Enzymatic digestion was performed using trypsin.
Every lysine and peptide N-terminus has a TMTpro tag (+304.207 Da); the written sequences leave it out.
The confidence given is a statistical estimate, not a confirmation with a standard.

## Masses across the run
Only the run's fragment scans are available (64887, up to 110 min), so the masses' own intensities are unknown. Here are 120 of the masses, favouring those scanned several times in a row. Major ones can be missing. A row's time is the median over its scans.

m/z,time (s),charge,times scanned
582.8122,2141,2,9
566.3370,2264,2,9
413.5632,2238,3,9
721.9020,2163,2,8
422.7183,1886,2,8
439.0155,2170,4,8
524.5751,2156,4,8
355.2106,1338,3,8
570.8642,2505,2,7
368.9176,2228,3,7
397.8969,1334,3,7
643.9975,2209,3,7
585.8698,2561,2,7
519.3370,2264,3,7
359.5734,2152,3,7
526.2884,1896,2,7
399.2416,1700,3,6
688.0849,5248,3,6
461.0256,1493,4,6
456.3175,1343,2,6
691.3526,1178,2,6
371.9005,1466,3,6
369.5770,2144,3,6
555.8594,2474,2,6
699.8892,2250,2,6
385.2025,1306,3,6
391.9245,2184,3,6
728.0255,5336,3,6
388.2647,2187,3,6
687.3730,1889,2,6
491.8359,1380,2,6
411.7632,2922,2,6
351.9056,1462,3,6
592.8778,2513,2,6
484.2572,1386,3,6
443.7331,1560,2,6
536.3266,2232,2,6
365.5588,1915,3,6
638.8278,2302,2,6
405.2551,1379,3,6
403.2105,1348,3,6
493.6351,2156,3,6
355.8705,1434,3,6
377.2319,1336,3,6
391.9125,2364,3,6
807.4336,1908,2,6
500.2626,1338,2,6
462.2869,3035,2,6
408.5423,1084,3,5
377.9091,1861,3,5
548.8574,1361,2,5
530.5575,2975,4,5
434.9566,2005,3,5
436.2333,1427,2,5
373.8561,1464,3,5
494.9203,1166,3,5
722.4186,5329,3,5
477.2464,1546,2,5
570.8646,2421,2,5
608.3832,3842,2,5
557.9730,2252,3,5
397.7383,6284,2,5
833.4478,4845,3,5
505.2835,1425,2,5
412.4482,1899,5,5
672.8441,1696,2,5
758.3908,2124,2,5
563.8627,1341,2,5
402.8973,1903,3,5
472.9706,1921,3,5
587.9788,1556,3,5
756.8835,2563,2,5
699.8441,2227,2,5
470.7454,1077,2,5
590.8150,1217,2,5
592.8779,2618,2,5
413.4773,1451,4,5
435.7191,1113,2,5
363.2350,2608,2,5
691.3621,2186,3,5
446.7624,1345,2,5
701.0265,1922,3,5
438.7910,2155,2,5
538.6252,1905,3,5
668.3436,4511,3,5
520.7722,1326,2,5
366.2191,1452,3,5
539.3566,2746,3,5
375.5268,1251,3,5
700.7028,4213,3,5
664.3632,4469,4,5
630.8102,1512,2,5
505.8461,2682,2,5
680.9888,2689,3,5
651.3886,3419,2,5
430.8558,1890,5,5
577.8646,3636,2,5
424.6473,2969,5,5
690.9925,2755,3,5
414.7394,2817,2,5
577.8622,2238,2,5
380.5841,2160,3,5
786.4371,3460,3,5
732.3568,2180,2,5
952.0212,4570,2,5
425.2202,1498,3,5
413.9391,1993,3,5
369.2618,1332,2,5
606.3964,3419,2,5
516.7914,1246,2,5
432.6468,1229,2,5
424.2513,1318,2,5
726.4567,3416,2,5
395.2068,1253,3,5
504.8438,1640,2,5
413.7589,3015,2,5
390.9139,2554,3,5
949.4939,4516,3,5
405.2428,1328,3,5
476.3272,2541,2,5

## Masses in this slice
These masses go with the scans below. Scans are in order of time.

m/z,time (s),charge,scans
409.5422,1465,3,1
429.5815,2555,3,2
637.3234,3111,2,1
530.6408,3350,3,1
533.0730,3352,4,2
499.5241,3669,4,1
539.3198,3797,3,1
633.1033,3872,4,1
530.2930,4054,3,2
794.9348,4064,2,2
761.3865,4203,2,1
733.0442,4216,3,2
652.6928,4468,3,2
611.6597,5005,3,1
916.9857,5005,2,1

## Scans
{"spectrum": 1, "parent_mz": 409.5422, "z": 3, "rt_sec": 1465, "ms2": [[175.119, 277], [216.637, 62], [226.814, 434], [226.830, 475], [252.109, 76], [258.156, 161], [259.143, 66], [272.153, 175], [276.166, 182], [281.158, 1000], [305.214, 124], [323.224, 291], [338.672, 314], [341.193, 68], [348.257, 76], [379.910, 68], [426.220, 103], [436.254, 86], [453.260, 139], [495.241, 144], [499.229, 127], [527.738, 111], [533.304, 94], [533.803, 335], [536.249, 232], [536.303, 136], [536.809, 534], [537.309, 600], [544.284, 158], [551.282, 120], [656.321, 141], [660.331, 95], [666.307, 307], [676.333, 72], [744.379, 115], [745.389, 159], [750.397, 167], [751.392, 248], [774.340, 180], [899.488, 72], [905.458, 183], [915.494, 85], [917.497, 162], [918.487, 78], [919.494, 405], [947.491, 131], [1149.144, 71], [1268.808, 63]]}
Possible identities:
* MDDERTR 0.99
Explained peaks: y1 (175.119), y2 (276.166), y3^2 (216.637), y4^2 (281.158), y5 (676.333), y5^2 (338.672), b1 (436.254), b2 (551.282), b3 (666.307), y2-H2O (258.156), y2-NH3 (259.143), y4-NH3 (544.284), y4-H2O^2 (272.153), y6-NH3 (774.340), tag ion (305.214)

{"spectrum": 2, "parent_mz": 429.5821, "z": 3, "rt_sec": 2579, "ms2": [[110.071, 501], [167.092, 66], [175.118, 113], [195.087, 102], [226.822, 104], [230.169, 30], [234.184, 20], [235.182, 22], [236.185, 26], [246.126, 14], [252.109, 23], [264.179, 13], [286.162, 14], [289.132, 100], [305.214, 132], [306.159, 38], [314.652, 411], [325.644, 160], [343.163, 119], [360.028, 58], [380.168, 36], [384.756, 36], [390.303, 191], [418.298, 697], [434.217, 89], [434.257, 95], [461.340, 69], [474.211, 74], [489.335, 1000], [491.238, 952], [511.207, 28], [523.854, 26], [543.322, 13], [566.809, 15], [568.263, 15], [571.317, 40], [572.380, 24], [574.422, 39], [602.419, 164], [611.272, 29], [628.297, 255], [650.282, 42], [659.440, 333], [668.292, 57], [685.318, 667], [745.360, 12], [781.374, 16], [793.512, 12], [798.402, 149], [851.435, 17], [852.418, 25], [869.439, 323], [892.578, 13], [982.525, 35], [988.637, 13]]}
Possible identities:
* IAIGHGQMR 0.99
Explained peaks: y1 (175.118), y2 (306.159), y3 (434.217), y4 (491.238), y4^2 (246.126), y5 (628.297), y5^2 (314.652), y6 (685.318), y6^2 (343.163), y7 (798.402), y8 (869.439), b1 (418.298), b2 (489.335), b3 (602.419), b4 (659.440), y2-NH3 (289.132), y4-NH3 (474.211), y5-NH3 (611.272), y6-NH3 (668.292), y7-NH3 (781.374), y8-NH3 (852.418), a1 (390.303), a2 (461.340), a3 (574.422), internal GH-CO (167.092), internal GH (195.087), internal GHG (252.109), internal GHGQ (380.168), Imm-H (110.071), tag ion (305.214)

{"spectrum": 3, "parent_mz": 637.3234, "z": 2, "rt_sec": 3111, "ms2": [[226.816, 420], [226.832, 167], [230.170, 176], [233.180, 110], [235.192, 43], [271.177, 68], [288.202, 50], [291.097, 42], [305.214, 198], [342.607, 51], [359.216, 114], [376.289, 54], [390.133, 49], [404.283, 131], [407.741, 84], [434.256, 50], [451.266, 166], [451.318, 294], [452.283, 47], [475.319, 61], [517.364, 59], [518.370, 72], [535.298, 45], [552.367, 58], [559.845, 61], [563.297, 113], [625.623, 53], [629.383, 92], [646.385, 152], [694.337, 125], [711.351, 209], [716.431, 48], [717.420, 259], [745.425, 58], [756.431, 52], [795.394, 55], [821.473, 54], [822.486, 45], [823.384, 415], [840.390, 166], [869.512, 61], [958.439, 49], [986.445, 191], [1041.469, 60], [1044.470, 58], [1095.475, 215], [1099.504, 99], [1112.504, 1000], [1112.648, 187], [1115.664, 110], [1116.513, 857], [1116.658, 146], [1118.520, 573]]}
Possible identities:
* EEMEYIR 0.99
Explained peaks: y2 (288.202), y3 (451.266), y5 (711.351), y6 (840.390), b1 (434.256), b2 (563.297), b3 (694.337), b4 (823.384), b5 (986.445), y2-NH3 (271.177), a2 (535.298), tag ion (305.214)

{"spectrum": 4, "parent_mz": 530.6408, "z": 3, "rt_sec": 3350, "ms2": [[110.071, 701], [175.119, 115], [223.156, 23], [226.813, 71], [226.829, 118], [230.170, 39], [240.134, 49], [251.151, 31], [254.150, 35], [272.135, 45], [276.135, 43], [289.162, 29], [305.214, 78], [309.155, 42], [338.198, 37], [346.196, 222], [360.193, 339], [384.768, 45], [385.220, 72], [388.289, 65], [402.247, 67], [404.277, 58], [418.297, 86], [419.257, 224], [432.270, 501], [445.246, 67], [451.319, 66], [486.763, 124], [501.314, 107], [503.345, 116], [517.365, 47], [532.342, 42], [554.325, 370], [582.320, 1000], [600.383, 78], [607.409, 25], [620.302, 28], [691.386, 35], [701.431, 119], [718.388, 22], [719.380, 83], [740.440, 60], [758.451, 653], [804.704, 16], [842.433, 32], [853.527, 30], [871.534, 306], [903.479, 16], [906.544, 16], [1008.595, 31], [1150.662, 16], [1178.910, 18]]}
Possible identities:
* GGYHLGTVVLNR 0.99
Explained peaks: y1 (175.119), y2 (289.162), y3 (402.247), y4 (501.314), y5 (600.383), y6 (701.431), y7 (758.451), y8 (871.534), y9 (1008.595), b2 (419.257), b3 (582.320), b4 (719.380), b4^2 (360.193), b6^2 (445.246), y2-NH3 (272.135), y3-NH3 (385.220), y7-H2O (740.440), y8-H2O (853.527), b7-H2O^2 (486.763), a3 (554.325), a4 (691.386), internal HL-CO (223.156), internal HL (251.151), Imm-H (110.071), tag ion (305.214)

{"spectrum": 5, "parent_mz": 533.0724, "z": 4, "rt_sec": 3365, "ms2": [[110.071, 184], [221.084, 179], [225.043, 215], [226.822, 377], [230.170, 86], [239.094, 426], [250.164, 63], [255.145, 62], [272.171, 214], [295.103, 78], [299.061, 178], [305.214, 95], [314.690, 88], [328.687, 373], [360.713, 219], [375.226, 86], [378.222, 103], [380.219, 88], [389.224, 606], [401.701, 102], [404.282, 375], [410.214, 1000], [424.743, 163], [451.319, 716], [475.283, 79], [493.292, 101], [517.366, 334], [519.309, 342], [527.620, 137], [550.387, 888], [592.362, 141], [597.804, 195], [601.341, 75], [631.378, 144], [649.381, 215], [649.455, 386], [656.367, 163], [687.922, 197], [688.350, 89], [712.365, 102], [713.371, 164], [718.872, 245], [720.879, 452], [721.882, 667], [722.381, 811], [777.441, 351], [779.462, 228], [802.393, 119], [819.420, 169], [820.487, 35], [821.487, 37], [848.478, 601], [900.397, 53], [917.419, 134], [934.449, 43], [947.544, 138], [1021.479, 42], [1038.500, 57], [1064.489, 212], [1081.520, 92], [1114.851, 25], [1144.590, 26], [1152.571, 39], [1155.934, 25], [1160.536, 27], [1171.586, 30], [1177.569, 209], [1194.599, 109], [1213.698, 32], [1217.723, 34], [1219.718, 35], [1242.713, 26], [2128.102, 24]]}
Possible identities:
* VDHVILKDQNLAR 0.75
Explained peaks: y5 (601.341), y8^2 (631.378), y9^2 (687.922), b1 (404.282), b2 (519.309), b3 (656.367), b3^2 (328.687), b4^2 (378.222), b9-NH3^2 (820.487), Imm-H (110.071), tag ion (305.214)
Another precursor seems to contribute: STVGAGAVVVK, 3+, precursor 532.67. Ions: y1 (451.319), b2 (493.292), y2 (550.387), b3 (592.362), b4 (649.381), y3 (649.455), b6 (777.441), b7 (848.478), b8 (947.544)

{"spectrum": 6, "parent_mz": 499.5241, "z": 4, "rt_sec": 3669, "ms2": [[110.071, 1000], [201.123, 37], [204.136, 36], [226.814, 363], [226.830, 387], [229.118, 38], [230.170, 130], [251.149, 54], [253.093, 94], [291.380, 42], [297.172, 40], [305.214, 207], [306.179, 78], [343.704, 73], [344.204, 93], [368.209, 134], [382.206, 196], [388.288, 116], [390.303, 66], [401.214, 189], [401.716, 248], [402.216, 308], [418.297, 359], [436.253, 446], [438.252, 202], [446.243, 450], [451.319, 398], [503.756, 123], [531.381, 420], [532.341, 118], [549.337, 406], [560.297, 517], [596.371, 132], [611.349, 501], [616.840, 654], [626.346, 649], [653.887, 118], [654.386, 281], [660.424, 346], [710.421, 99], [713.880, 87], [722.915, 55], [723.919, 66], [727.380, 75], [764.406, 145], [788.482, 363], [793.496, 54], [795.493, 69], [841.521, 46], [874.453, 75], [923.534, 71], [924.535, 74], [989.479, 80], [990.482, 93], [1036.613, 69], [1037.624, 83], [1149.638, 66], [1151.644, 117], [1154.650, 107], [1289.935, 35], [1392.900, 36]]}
Possible identities:
* YTGHLIDFNVRAER 0.95
Explained peaks: y7^2 (446.243), y8^2 (503.756), y9^2 (560.297), y10^2 (616.840), y12^2 (713.880), y13^2 (764.406), b3 (626.346), b4^2 (382.206), y6-NH3 (727.380), y7-NH3 (874.453), y8-NH3 (989.479), Imm-H (110.071), tag ion (305.214), y8-NH3 13C (990.482)

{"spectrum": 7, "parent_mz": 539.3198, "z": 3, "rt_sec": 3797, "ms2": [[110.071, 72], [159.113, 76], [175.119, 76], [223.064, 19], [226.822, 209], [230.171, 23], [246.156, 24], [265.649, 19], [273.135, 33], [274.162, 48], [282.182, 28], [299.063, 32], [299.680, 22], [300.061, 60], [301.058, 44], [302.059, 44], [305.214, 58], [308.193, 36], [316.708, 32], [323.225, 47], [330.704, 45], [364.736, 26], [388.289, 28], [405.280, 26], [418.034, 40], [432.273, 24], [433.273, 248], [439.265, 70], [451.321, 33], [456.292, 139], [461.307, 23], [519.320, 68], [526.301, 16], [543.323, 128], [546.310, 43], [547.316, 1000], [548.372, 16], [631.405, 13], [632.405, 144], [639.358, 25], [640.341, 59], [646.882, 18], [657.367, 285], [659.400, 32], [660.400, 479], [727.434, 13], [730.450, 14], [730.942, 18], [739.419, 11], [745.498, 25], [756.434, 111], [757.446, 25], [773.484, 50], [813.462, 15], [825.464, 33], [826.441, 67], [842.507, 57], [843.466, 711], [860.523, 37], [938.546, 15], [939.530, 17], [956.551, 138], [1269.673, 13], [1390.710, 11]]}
Possible identities:
* QNLISVNSPIAR 0.99
Explained peaks: y1 (175.119), y2 (246.156), y4 (456.292), y5 (543.323), y6 (657.367), y7 (756.434), y8 (843.466), y9 (956.551), b1 (433.273), b2 (547.316), b3 (660.400), b4 (773.484), b5 (860.523), y4-NH3 (439.265), y5-NH3 (526.301), y6-H2O (639.358), y6-NH3 (640.341), y8-H2O (825.464), y8-NH3 (826.441), y9-H2O (938.546), y9-NH3 (939.530), b5-H2O (842.507), a1 (405.280), a2 (519.320), a3 (632.405), internal PIA (282.182), tag ion (305.214)

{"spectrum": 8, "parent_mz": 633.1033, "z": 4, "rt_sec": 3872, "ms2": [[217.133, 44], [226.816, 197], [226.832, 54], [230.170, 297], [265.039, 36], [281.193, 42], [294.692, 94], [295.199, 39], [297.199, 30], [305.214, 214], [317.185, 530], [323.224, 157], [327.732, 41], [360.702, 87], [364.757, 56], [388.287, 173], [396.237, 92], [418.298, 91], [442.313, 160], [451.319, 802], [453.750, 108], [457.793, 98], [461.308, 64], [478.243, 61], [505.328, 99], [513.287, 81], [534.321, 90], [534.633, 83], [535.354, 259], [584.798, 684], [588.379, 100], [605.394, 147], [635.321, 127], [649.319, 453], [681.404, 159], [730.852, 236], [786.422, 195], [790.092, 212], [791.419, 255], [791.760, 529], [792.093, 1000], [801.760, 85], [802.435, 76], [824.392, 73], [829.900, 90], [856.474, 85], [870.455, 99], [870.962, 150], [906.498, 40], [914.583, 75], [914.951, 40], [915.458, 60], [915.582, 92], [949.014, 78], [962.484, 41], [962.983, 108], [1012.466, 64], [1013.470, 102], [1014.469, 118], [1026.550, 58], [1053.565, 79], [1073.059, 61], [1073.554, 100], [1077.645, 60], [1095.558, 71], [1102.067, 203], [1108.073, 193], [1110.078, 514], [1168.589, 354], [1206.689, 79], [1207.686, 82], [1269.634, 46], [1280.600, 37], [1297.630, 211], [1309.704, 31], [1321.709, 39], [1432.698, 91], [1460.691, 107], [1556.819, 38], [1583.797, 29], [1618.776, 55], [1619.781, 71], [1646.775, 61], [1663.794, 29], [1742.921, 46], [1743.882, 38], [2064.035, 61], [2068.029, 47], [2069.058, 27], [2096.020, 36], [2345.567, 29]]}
Possible identities:
* RGDSVSFDEYWKK 0.99
Explained peaks: y1 (451.319), y2^2 (442.313), y3^2 (535.354), y5^2 (681.404), y10^2 (949.014), b3^2 (317.185), b4^2 (360.702), b6 (906.498), b6^2 (453.750), b7 (1053.565), b8 (1168.589), b8^2 (584.798), b9 (1297.630), b9^2 (649.319), b10 (1460.691), b10^2 (730.852), b11 (1646.775), b5-NH3 (802.435), b9-NH3 (1280.600), a9 (1269.634), a10 (1432.698), a11 (1618.776), tag ion (305.214), a11 13C (1619.781)

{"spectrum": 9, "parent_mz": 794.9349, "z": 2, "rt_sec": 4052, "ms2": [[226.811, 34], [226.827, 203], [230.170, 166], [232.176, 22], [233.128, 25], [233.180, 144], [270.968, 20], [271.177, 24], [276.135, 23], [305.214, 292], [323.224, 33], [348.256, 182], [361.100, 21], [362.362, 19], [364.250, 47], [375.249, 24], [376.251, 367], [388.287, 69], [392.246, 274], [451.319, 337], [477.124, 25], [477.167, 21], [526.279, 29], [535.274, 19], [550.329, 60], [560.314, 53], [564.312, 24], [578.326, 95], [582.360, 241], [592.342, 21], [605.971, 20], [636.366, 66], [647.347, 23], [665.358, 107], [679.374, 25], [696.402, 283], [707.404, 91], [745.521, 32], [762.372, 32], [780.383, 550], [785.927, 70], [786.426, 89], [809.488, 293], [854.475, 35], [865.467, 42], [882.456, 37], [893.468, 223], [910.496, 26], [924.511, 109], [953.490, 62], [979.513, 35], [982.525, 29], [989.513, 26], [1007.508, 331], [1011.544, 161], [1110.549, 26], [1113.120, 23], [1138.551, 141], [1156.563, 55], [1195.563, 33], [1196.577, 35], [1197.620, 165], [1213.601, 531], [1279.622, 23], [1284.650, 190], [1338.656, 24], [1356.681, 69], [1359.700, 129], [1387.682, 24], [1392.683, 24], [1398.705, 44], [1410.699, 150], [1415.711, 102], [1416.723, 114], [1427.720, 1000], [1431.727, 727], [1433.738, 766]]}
Possible identities:
* SWSDLNMK 0.99
Explained peaks: y1 (451.319), y2 (582.360), y3 (696.402), y4 (809.488), y5 (924.511), y6 (1011.544), y7 (1197.620), b1 (392.246), b2 (578.326), b3 (665.358), b4 (780.383), b5 (893.468), b6 (1007.508), b7 (1138.551), y3-NH3 (679.374), b2-H2O (560.314), b3-H2O (647.347), b4-H2O (762.372), a1 (364.250), a2 (550.329), a5 (865.467), a6 (979.513), a7 (1110.549), prec-H2O^2 (785.927), prec-NH3^2 (786.426), tag ion (305.214)

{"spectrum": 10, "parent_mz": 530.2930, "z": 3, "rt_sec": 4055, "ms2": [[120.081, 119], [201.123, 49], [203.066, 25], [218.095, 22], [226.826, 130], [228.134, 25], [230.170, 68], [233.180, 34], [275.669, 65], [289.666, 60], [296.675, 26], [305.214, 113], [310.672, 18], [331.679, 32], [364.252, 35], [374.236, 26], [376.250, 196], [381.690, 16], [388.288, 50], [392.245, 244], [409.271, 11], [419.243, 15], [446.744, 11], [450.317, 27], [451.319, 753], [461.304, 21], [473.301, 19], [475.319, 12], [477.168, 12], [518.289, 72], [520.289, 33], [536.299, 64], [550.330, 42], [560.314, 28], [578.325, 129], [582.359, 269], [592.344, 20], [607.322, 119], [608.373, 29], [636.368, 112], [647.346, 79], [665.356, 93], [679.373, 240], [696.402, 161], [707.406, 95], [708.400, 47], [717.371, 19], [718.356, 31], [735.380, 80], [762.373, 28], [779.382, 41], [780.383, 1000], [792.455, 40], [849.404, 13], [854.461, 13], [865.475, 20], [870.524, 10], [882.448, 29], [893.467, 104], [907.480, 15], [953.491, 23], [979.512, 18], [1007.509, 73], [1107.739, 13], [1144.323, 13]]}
Same neutral mass as scan 9, at another charge and at about the same time. Shared peaks include that scan's b2, b3, b4, b5, b6, y1, y2 and y3.
Possible identities:
* SWSDLNMK 0.99
Explained peaks: y1 (451.319), y2 (582.359), y3 (696.402), b1 (392.245), b2 (578.325), b3 (665.356), b4 (780.383), b5 (893.467), b6 (1007.509), y3-NH3 (679.373), y4-NH3 (792.455), y5-NH3 (907.480), b2-H2O (560.314), b3-H2O (647.346), b4-H2O (762.373), a1 (364.252), a2 (550.330), a5 (865.475), a6 (979.512), internal SD (203.066), internal LN (228.134), tag ion (305.214)

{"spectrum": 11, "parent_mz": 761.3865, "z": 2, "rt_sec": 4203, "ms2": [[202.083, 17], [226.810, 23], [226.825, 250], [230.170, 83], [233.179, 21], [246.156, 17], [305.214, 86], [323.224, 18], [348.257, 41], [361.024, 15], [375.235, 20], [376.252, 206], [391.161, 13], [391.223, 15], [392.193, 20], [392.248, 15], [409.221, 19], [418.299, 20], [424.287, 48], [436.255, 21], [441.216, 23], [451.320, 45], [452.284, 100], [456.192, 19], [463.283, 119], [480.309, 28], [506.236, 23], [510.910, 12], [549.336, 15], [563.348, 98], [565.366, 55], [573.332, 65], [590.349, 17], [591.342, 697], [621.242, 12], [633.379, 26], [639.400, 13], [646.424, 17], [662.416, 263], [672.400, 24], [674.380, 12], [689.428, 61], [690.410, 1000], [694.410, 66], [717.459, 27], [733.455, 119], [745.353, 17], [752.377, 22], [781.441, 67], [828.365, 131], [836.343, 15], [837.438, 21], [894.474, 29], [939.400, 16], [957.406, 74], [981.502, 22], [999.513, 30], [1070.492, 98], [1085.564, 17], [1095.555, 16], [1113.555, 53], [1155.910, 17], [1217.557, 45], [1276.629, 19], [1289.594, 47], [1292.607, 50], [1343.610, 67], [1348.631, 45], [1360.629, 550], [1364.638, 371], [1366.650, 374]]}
Possible identities:
* FIESMSNYAR 0.99
Explained peaks: y2 (246.156), y3 (409.221), y7 (828.365), y8 (957.406), y9 (1070.492), b1 (452.284), b2 (565.366), b3 (694.410), b4 (781.441), b6 (999.513), b7 (1113.555), b8 (1276.629), y3-NH3 (392.193), y4-NH3 (506.236), y8-H2O (939.400), b5-H2O (894.474), b6-H2O (981.502), b7-H2O (1095.555), a1 (424.287), a7 (1085.564), prec-H2O^2 (752.377), tag ion (305.214)

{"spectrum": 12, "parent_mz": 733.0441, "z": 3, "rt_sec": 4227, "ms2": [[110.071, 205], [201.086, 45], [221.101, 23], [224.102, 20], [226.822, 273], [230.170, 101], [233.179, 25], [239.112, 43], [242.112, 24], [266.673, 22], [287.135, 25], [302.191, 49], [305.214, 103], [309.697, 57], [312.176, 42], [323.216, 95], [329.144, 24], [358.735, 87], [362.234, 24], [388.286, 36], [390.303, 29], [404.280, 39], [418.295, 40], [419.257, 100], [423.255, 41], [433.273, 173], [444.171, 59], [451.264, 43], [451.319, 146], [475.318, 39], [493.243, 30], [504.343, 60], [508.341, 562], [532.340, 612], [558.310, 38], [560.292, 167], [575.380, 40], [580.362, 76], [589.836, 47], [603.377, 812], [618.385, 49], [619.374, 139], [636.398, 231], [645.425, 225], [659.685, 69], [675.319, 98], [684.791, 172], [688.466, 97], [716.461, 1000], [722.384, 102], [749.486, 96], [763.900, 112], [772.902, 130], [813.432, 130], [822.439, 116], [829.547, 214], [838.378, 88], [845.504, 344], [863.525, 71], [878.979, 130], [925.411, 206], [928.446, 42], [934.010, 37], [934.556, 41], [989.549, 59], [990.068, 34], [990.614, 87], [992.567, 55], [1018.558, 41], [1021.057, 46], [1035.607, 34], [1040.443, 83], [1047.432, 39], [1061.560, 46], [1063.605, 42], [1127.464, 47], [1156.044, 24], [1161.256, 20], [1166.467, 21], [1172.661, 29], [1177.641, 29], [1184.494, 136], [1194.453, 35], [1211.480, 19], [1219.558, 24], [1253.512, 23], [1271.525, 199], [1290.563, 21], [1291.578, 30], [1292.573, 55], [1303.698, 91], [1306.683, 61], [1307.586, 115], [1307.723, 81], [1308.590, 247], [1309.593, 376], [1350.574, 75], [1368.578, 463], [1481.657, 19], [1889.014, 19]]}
Possible identities:
* NLALLPSGSDSYDTFHR 0.99
Explained peaks: y2 (312.176), y4 (560.292), y5 (675.319), y6 (838.378), y7 (925.411), y8 (1040.443), y9 (1127.464), y10 (1184.494), y11 (1271.525), y12 (1368.578), y12^2 (684.791), y13 (1481.657), b1 (419.257), b2 (532.340), b3 (603.377), b4 (716.461), b5 (829.547), y11-H2O (1253.512), y12-H2O (1350.574), a2 (504.343), a3 (575.380), a4 (688.466), internal PSG-H2O (224.102), internal PSG (242.112), internal PSGS (329.144), internal PSGSD (444.171), Imm-H (110.071), tag ion (305.214)
Another precursor seems to contribute: QVIAEFANEHTVIHTANLQGK, 4+, precursor 732.91. Ions: y1 (451.319), y2 (508.341), y3 (636.398), b3 (645.425), y4 (749.486), b5 (845.504), y5 (863.525), y6 (934.556), b6 (992.567), y7 (1035.607), b7 (1063.605), y8 (1172.661)

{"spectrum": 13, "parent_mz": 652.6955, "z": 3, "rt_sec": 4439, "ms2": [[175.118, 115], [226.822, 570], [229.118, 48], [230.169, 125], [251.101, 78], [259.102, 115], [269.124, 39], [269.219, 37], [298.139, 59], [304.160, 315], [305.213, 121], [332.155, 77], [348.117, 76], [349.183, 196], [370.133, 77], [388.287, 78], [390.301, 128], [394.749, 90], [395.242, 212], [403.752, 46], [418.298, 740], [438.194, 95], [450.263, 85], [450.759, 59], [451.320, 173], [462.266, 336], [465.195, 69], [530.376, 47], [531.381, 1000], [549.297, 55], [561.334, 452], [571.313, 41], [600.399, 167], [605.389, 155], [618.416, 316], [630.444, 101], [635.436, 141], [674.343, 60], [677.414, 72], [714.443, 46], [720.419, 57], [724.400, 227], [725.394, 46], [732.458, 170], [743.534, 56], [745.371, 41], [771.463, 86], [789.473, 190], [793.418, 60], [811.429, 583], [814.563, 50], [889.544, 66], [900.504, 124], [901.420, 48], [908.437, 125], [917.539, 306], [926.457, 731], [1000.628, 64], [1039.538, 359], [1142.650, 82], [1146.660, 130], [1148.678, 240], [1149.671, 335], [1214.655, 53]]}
Possible identities:
* LISNGQLDSYVISSR 0.99
Explained peaks: y1 (175.118), y3 (349.183), y4 (462.266), y5 (561.334), y6 (724.400), y7 (811.429), y8 (926.457), y9 (1039.538), b1 (418.298), b2 (531.381), b3 (618.416), b4 (732.458), b5 (789.473), b6 (917.539), y3-NH3 (332.155), y7-H2O (793.418), y8-H2O (908.437), b3-H2O (600.399), b4-H2O (714.443), b5-H2O (771.463), b6-NH3 (900.504), b9-H2O (1214.655), a1 (390.301), a6 (889.544), internal LD (229.118), internal SY (251.101), internal SNG (259.102), internal DSYV (465.195), tag ion (305.213)

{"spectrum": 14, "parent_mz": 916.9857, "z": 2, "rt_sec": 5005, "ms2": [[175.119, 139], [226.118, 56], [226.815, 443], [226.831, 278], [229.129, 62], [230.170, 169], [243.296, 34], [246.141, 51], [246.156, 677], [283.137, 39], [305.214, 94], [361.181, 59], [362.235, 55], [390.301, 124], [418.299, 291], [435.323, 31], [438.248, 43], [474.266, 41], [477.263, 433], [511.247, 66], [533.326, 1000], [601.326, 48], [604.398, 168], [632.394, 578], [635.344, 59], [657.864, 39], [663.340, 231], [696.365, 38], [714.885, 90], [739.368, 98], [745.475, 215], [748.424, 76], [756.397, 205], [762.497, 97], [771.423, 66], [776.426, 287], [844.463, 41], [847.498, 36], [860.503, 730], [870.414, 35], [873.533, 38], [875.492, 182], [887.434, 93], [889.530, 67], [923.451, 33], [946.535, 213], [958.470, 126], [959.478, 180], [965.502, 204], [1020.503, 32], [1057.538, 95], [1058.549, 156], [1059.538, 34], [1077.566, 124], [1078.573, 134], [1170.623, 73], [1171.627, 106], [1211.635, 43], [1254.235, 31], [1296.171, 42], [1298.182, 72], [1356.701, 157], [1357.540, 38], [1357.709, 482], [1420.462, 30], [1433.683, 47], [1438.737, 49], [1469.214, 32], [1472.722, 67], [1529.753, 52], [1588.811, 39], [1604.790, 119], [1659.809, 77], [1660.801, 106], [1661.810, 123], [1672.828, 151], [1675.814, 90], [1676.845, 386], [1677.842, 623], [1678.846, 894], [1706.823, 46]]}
Possible identities:
* GDWLVAMPQGLDAR 0.99
Explained peaks: y1 (175.119), y2 (246.156), y3 (361.181), y4 (474.266), y7 (756.397), y8 (887.434), y9 (958.470), y10 (1057.538), y11 (1170.623), y12 (1356.701), b1 (362.235), b2 (477.263), b3 (663.340), b4 (776.426), b5 (875.492), b6 (946.535), b7 (1077.566), y2-NH3 (229.129), y7-NH3 (739.368), y8-NH3 (870.414), a3 (635.344), a4 (748.424), a5 (847.498), internal PQG (283.137), internal PQGLD (511.247), tag ion (305.214), b7 13C (1078.573), y11 13C (1171.627)

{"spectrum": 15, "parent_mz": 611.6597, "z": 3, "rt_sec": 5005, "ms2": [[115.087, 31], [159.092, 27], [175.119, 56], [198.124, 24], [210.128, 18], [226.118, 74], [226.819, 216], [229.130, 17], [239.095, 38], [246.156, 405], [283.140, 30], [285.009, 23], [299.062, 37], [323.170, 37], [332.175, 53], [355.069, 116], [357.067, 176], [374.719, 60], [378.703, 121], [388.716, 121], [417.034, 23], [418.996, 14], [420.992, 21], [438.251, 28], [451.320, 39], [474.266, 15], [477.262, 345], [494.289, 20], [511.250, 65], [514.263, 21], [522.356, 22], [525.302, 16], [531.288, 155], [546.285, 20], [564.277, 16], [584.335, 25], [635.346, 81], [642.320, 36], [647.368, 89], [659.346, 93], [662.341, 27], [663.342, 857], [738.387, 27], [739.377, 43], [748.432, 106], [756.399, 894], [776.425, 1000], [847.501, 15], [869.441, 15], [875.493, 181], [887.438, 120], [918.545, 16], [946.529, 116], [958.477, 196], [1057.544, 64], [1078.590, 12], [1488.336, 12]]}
The same neutral mass as scan 14, at another charge and at about the same time. The peaks in common include scan 14's b6, y1, y2, y4, y7, y8, y9 and y10.
Possible identities:
* GDWLVAMPQGLDAR 0.99
Explained peaks: y1 (175.119), y2 (246.156), y4 (474.266), y5 (531.288), y6 (659.346), y7 (756.399), y7^2 (378.703), y8 (887.438), y9 (958.477), y10 (1057.544), b2 (477.262), b3 (663.342), b4 (776.425), b5 (875.493), b6 (946.529), y2-NH3 (229.130), y5-NH3 (514.263), y6-NH3 (642.320), y7-H2O (738.387), y7-NH3 (739.377), a3 (635.346), a4 (748.432), a5 (847.501), internal PQ-CO (198.124), internal PQ (226.118), internal PQG (283.140), internal PQGLD (511.250), Imm-W (159.092)

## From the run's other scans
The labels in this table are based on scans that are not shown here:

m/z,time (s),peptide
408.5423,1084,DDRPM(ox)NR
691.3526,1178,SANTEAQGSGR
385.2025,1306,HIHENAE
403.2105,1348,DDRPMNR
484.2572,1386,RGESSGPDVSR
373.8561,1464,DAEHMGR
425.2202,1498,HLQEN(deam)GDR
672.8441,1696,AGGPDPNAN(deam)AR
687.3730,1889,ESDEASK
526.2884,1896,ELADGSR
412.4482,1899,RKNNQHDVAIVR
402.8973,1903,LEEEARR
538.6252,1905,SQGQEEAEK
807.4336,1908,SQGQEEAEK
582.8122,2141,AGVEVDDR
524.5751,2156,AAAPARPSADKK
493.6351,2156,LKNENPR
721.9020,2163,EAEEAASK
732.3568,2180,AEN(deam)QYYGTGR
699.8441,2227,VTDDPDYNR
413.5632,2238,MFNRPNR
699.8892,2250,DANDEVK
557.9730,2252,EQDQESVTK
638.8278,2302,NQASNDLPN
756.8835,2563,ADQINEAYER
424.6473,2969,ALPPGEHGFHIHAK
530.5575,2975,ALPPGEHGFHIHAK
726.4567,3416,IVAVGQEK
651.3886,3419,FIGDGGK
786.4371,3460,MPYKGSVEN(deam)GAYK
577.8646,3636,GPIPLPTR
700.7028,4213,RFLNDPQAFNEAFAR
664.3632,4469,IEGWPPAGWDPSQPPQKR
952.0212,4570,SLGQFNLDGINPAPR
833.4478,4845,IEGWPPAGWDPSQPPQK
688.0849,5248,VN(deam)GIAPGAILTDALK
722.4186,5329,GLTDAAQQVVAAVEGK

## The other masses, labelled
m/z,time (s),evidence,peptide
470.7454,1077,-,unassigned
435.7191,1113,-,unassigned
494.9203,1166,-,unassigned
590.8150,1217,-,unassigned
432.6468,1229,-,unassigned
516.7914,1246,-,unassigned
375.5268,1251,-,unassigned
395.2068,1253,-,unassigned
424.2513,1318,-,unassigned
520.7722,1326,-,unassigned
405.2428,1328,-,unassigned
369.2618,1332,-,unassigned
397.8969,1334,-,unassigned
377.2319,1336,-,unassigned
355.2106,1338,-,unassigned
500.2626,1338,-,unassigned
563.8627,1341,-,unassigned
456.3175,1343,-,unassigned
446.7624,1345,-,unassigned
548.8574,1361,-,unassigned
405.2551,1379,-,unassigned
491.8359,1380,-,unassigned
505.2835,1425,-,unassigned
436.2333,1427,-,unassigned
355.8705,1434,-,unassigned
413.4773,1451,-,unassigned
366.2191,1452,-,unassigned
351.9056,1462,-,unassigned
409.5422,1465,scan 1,MDDERTR
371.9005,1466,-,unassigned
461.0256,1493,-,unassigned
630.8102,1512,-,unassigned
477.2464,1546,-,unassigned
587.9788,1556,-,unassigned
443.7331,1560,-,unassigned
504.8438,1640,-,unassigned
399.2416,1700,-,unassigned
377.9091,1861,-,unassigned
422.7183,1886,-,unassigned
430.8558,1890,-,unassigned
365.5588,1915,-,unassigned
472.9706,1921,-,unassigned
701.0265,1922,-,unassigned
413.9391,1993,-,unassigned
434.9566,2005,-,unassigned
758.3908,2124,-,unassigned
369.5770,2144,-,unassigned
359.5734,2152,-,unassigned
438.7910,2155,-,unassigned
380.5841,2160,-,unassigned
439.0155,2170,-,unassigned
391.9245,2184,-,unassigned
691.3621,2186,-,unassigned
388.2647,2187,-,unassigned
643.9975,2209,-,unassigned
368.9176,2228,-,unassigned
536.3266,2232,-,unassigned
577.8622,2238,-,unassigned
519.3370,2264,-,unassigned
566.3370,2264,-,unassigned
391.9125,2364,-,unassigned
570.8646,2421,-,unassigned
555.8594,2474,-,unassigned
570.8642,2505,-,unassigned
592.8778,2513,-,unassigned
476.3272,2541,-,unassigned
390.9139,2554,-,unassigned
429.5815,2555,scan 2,IAIGHGQMR
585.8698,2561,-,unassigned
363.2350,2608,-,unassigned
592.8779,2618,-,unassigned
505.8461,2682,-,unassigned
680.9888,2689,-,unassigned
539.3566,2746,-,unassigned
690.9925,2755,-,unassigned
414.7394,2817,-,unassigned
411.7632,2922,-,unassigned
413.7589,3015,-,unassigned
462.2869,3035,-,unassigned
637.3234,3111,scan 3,EEMEYIR
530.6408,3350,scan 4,GGYHLGTVVLNR
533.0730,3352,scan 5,VDHVILKDQNLAR (uncertain)
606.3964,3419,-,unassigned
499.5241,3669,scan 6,YTGHLIDFNVRAER
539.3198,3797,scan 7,QNLISVNSPIAR
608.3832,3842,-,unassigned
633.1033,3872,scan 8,RGDSVSFDEYWKK
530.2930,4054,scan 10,SWSDLNMK
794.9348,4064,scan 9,SWSDLNMK
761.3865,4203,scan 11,FIESMSNYAR
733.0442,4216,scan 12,NLALLPSGSDSYDTFHR
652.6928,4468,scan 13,LISNGQLDSYVISSR
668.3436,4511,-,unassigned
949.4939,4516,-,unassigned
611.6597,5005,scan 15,GDWLVAMPQGLDAR
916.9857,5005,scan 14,GDWLVAMPQGLDAR
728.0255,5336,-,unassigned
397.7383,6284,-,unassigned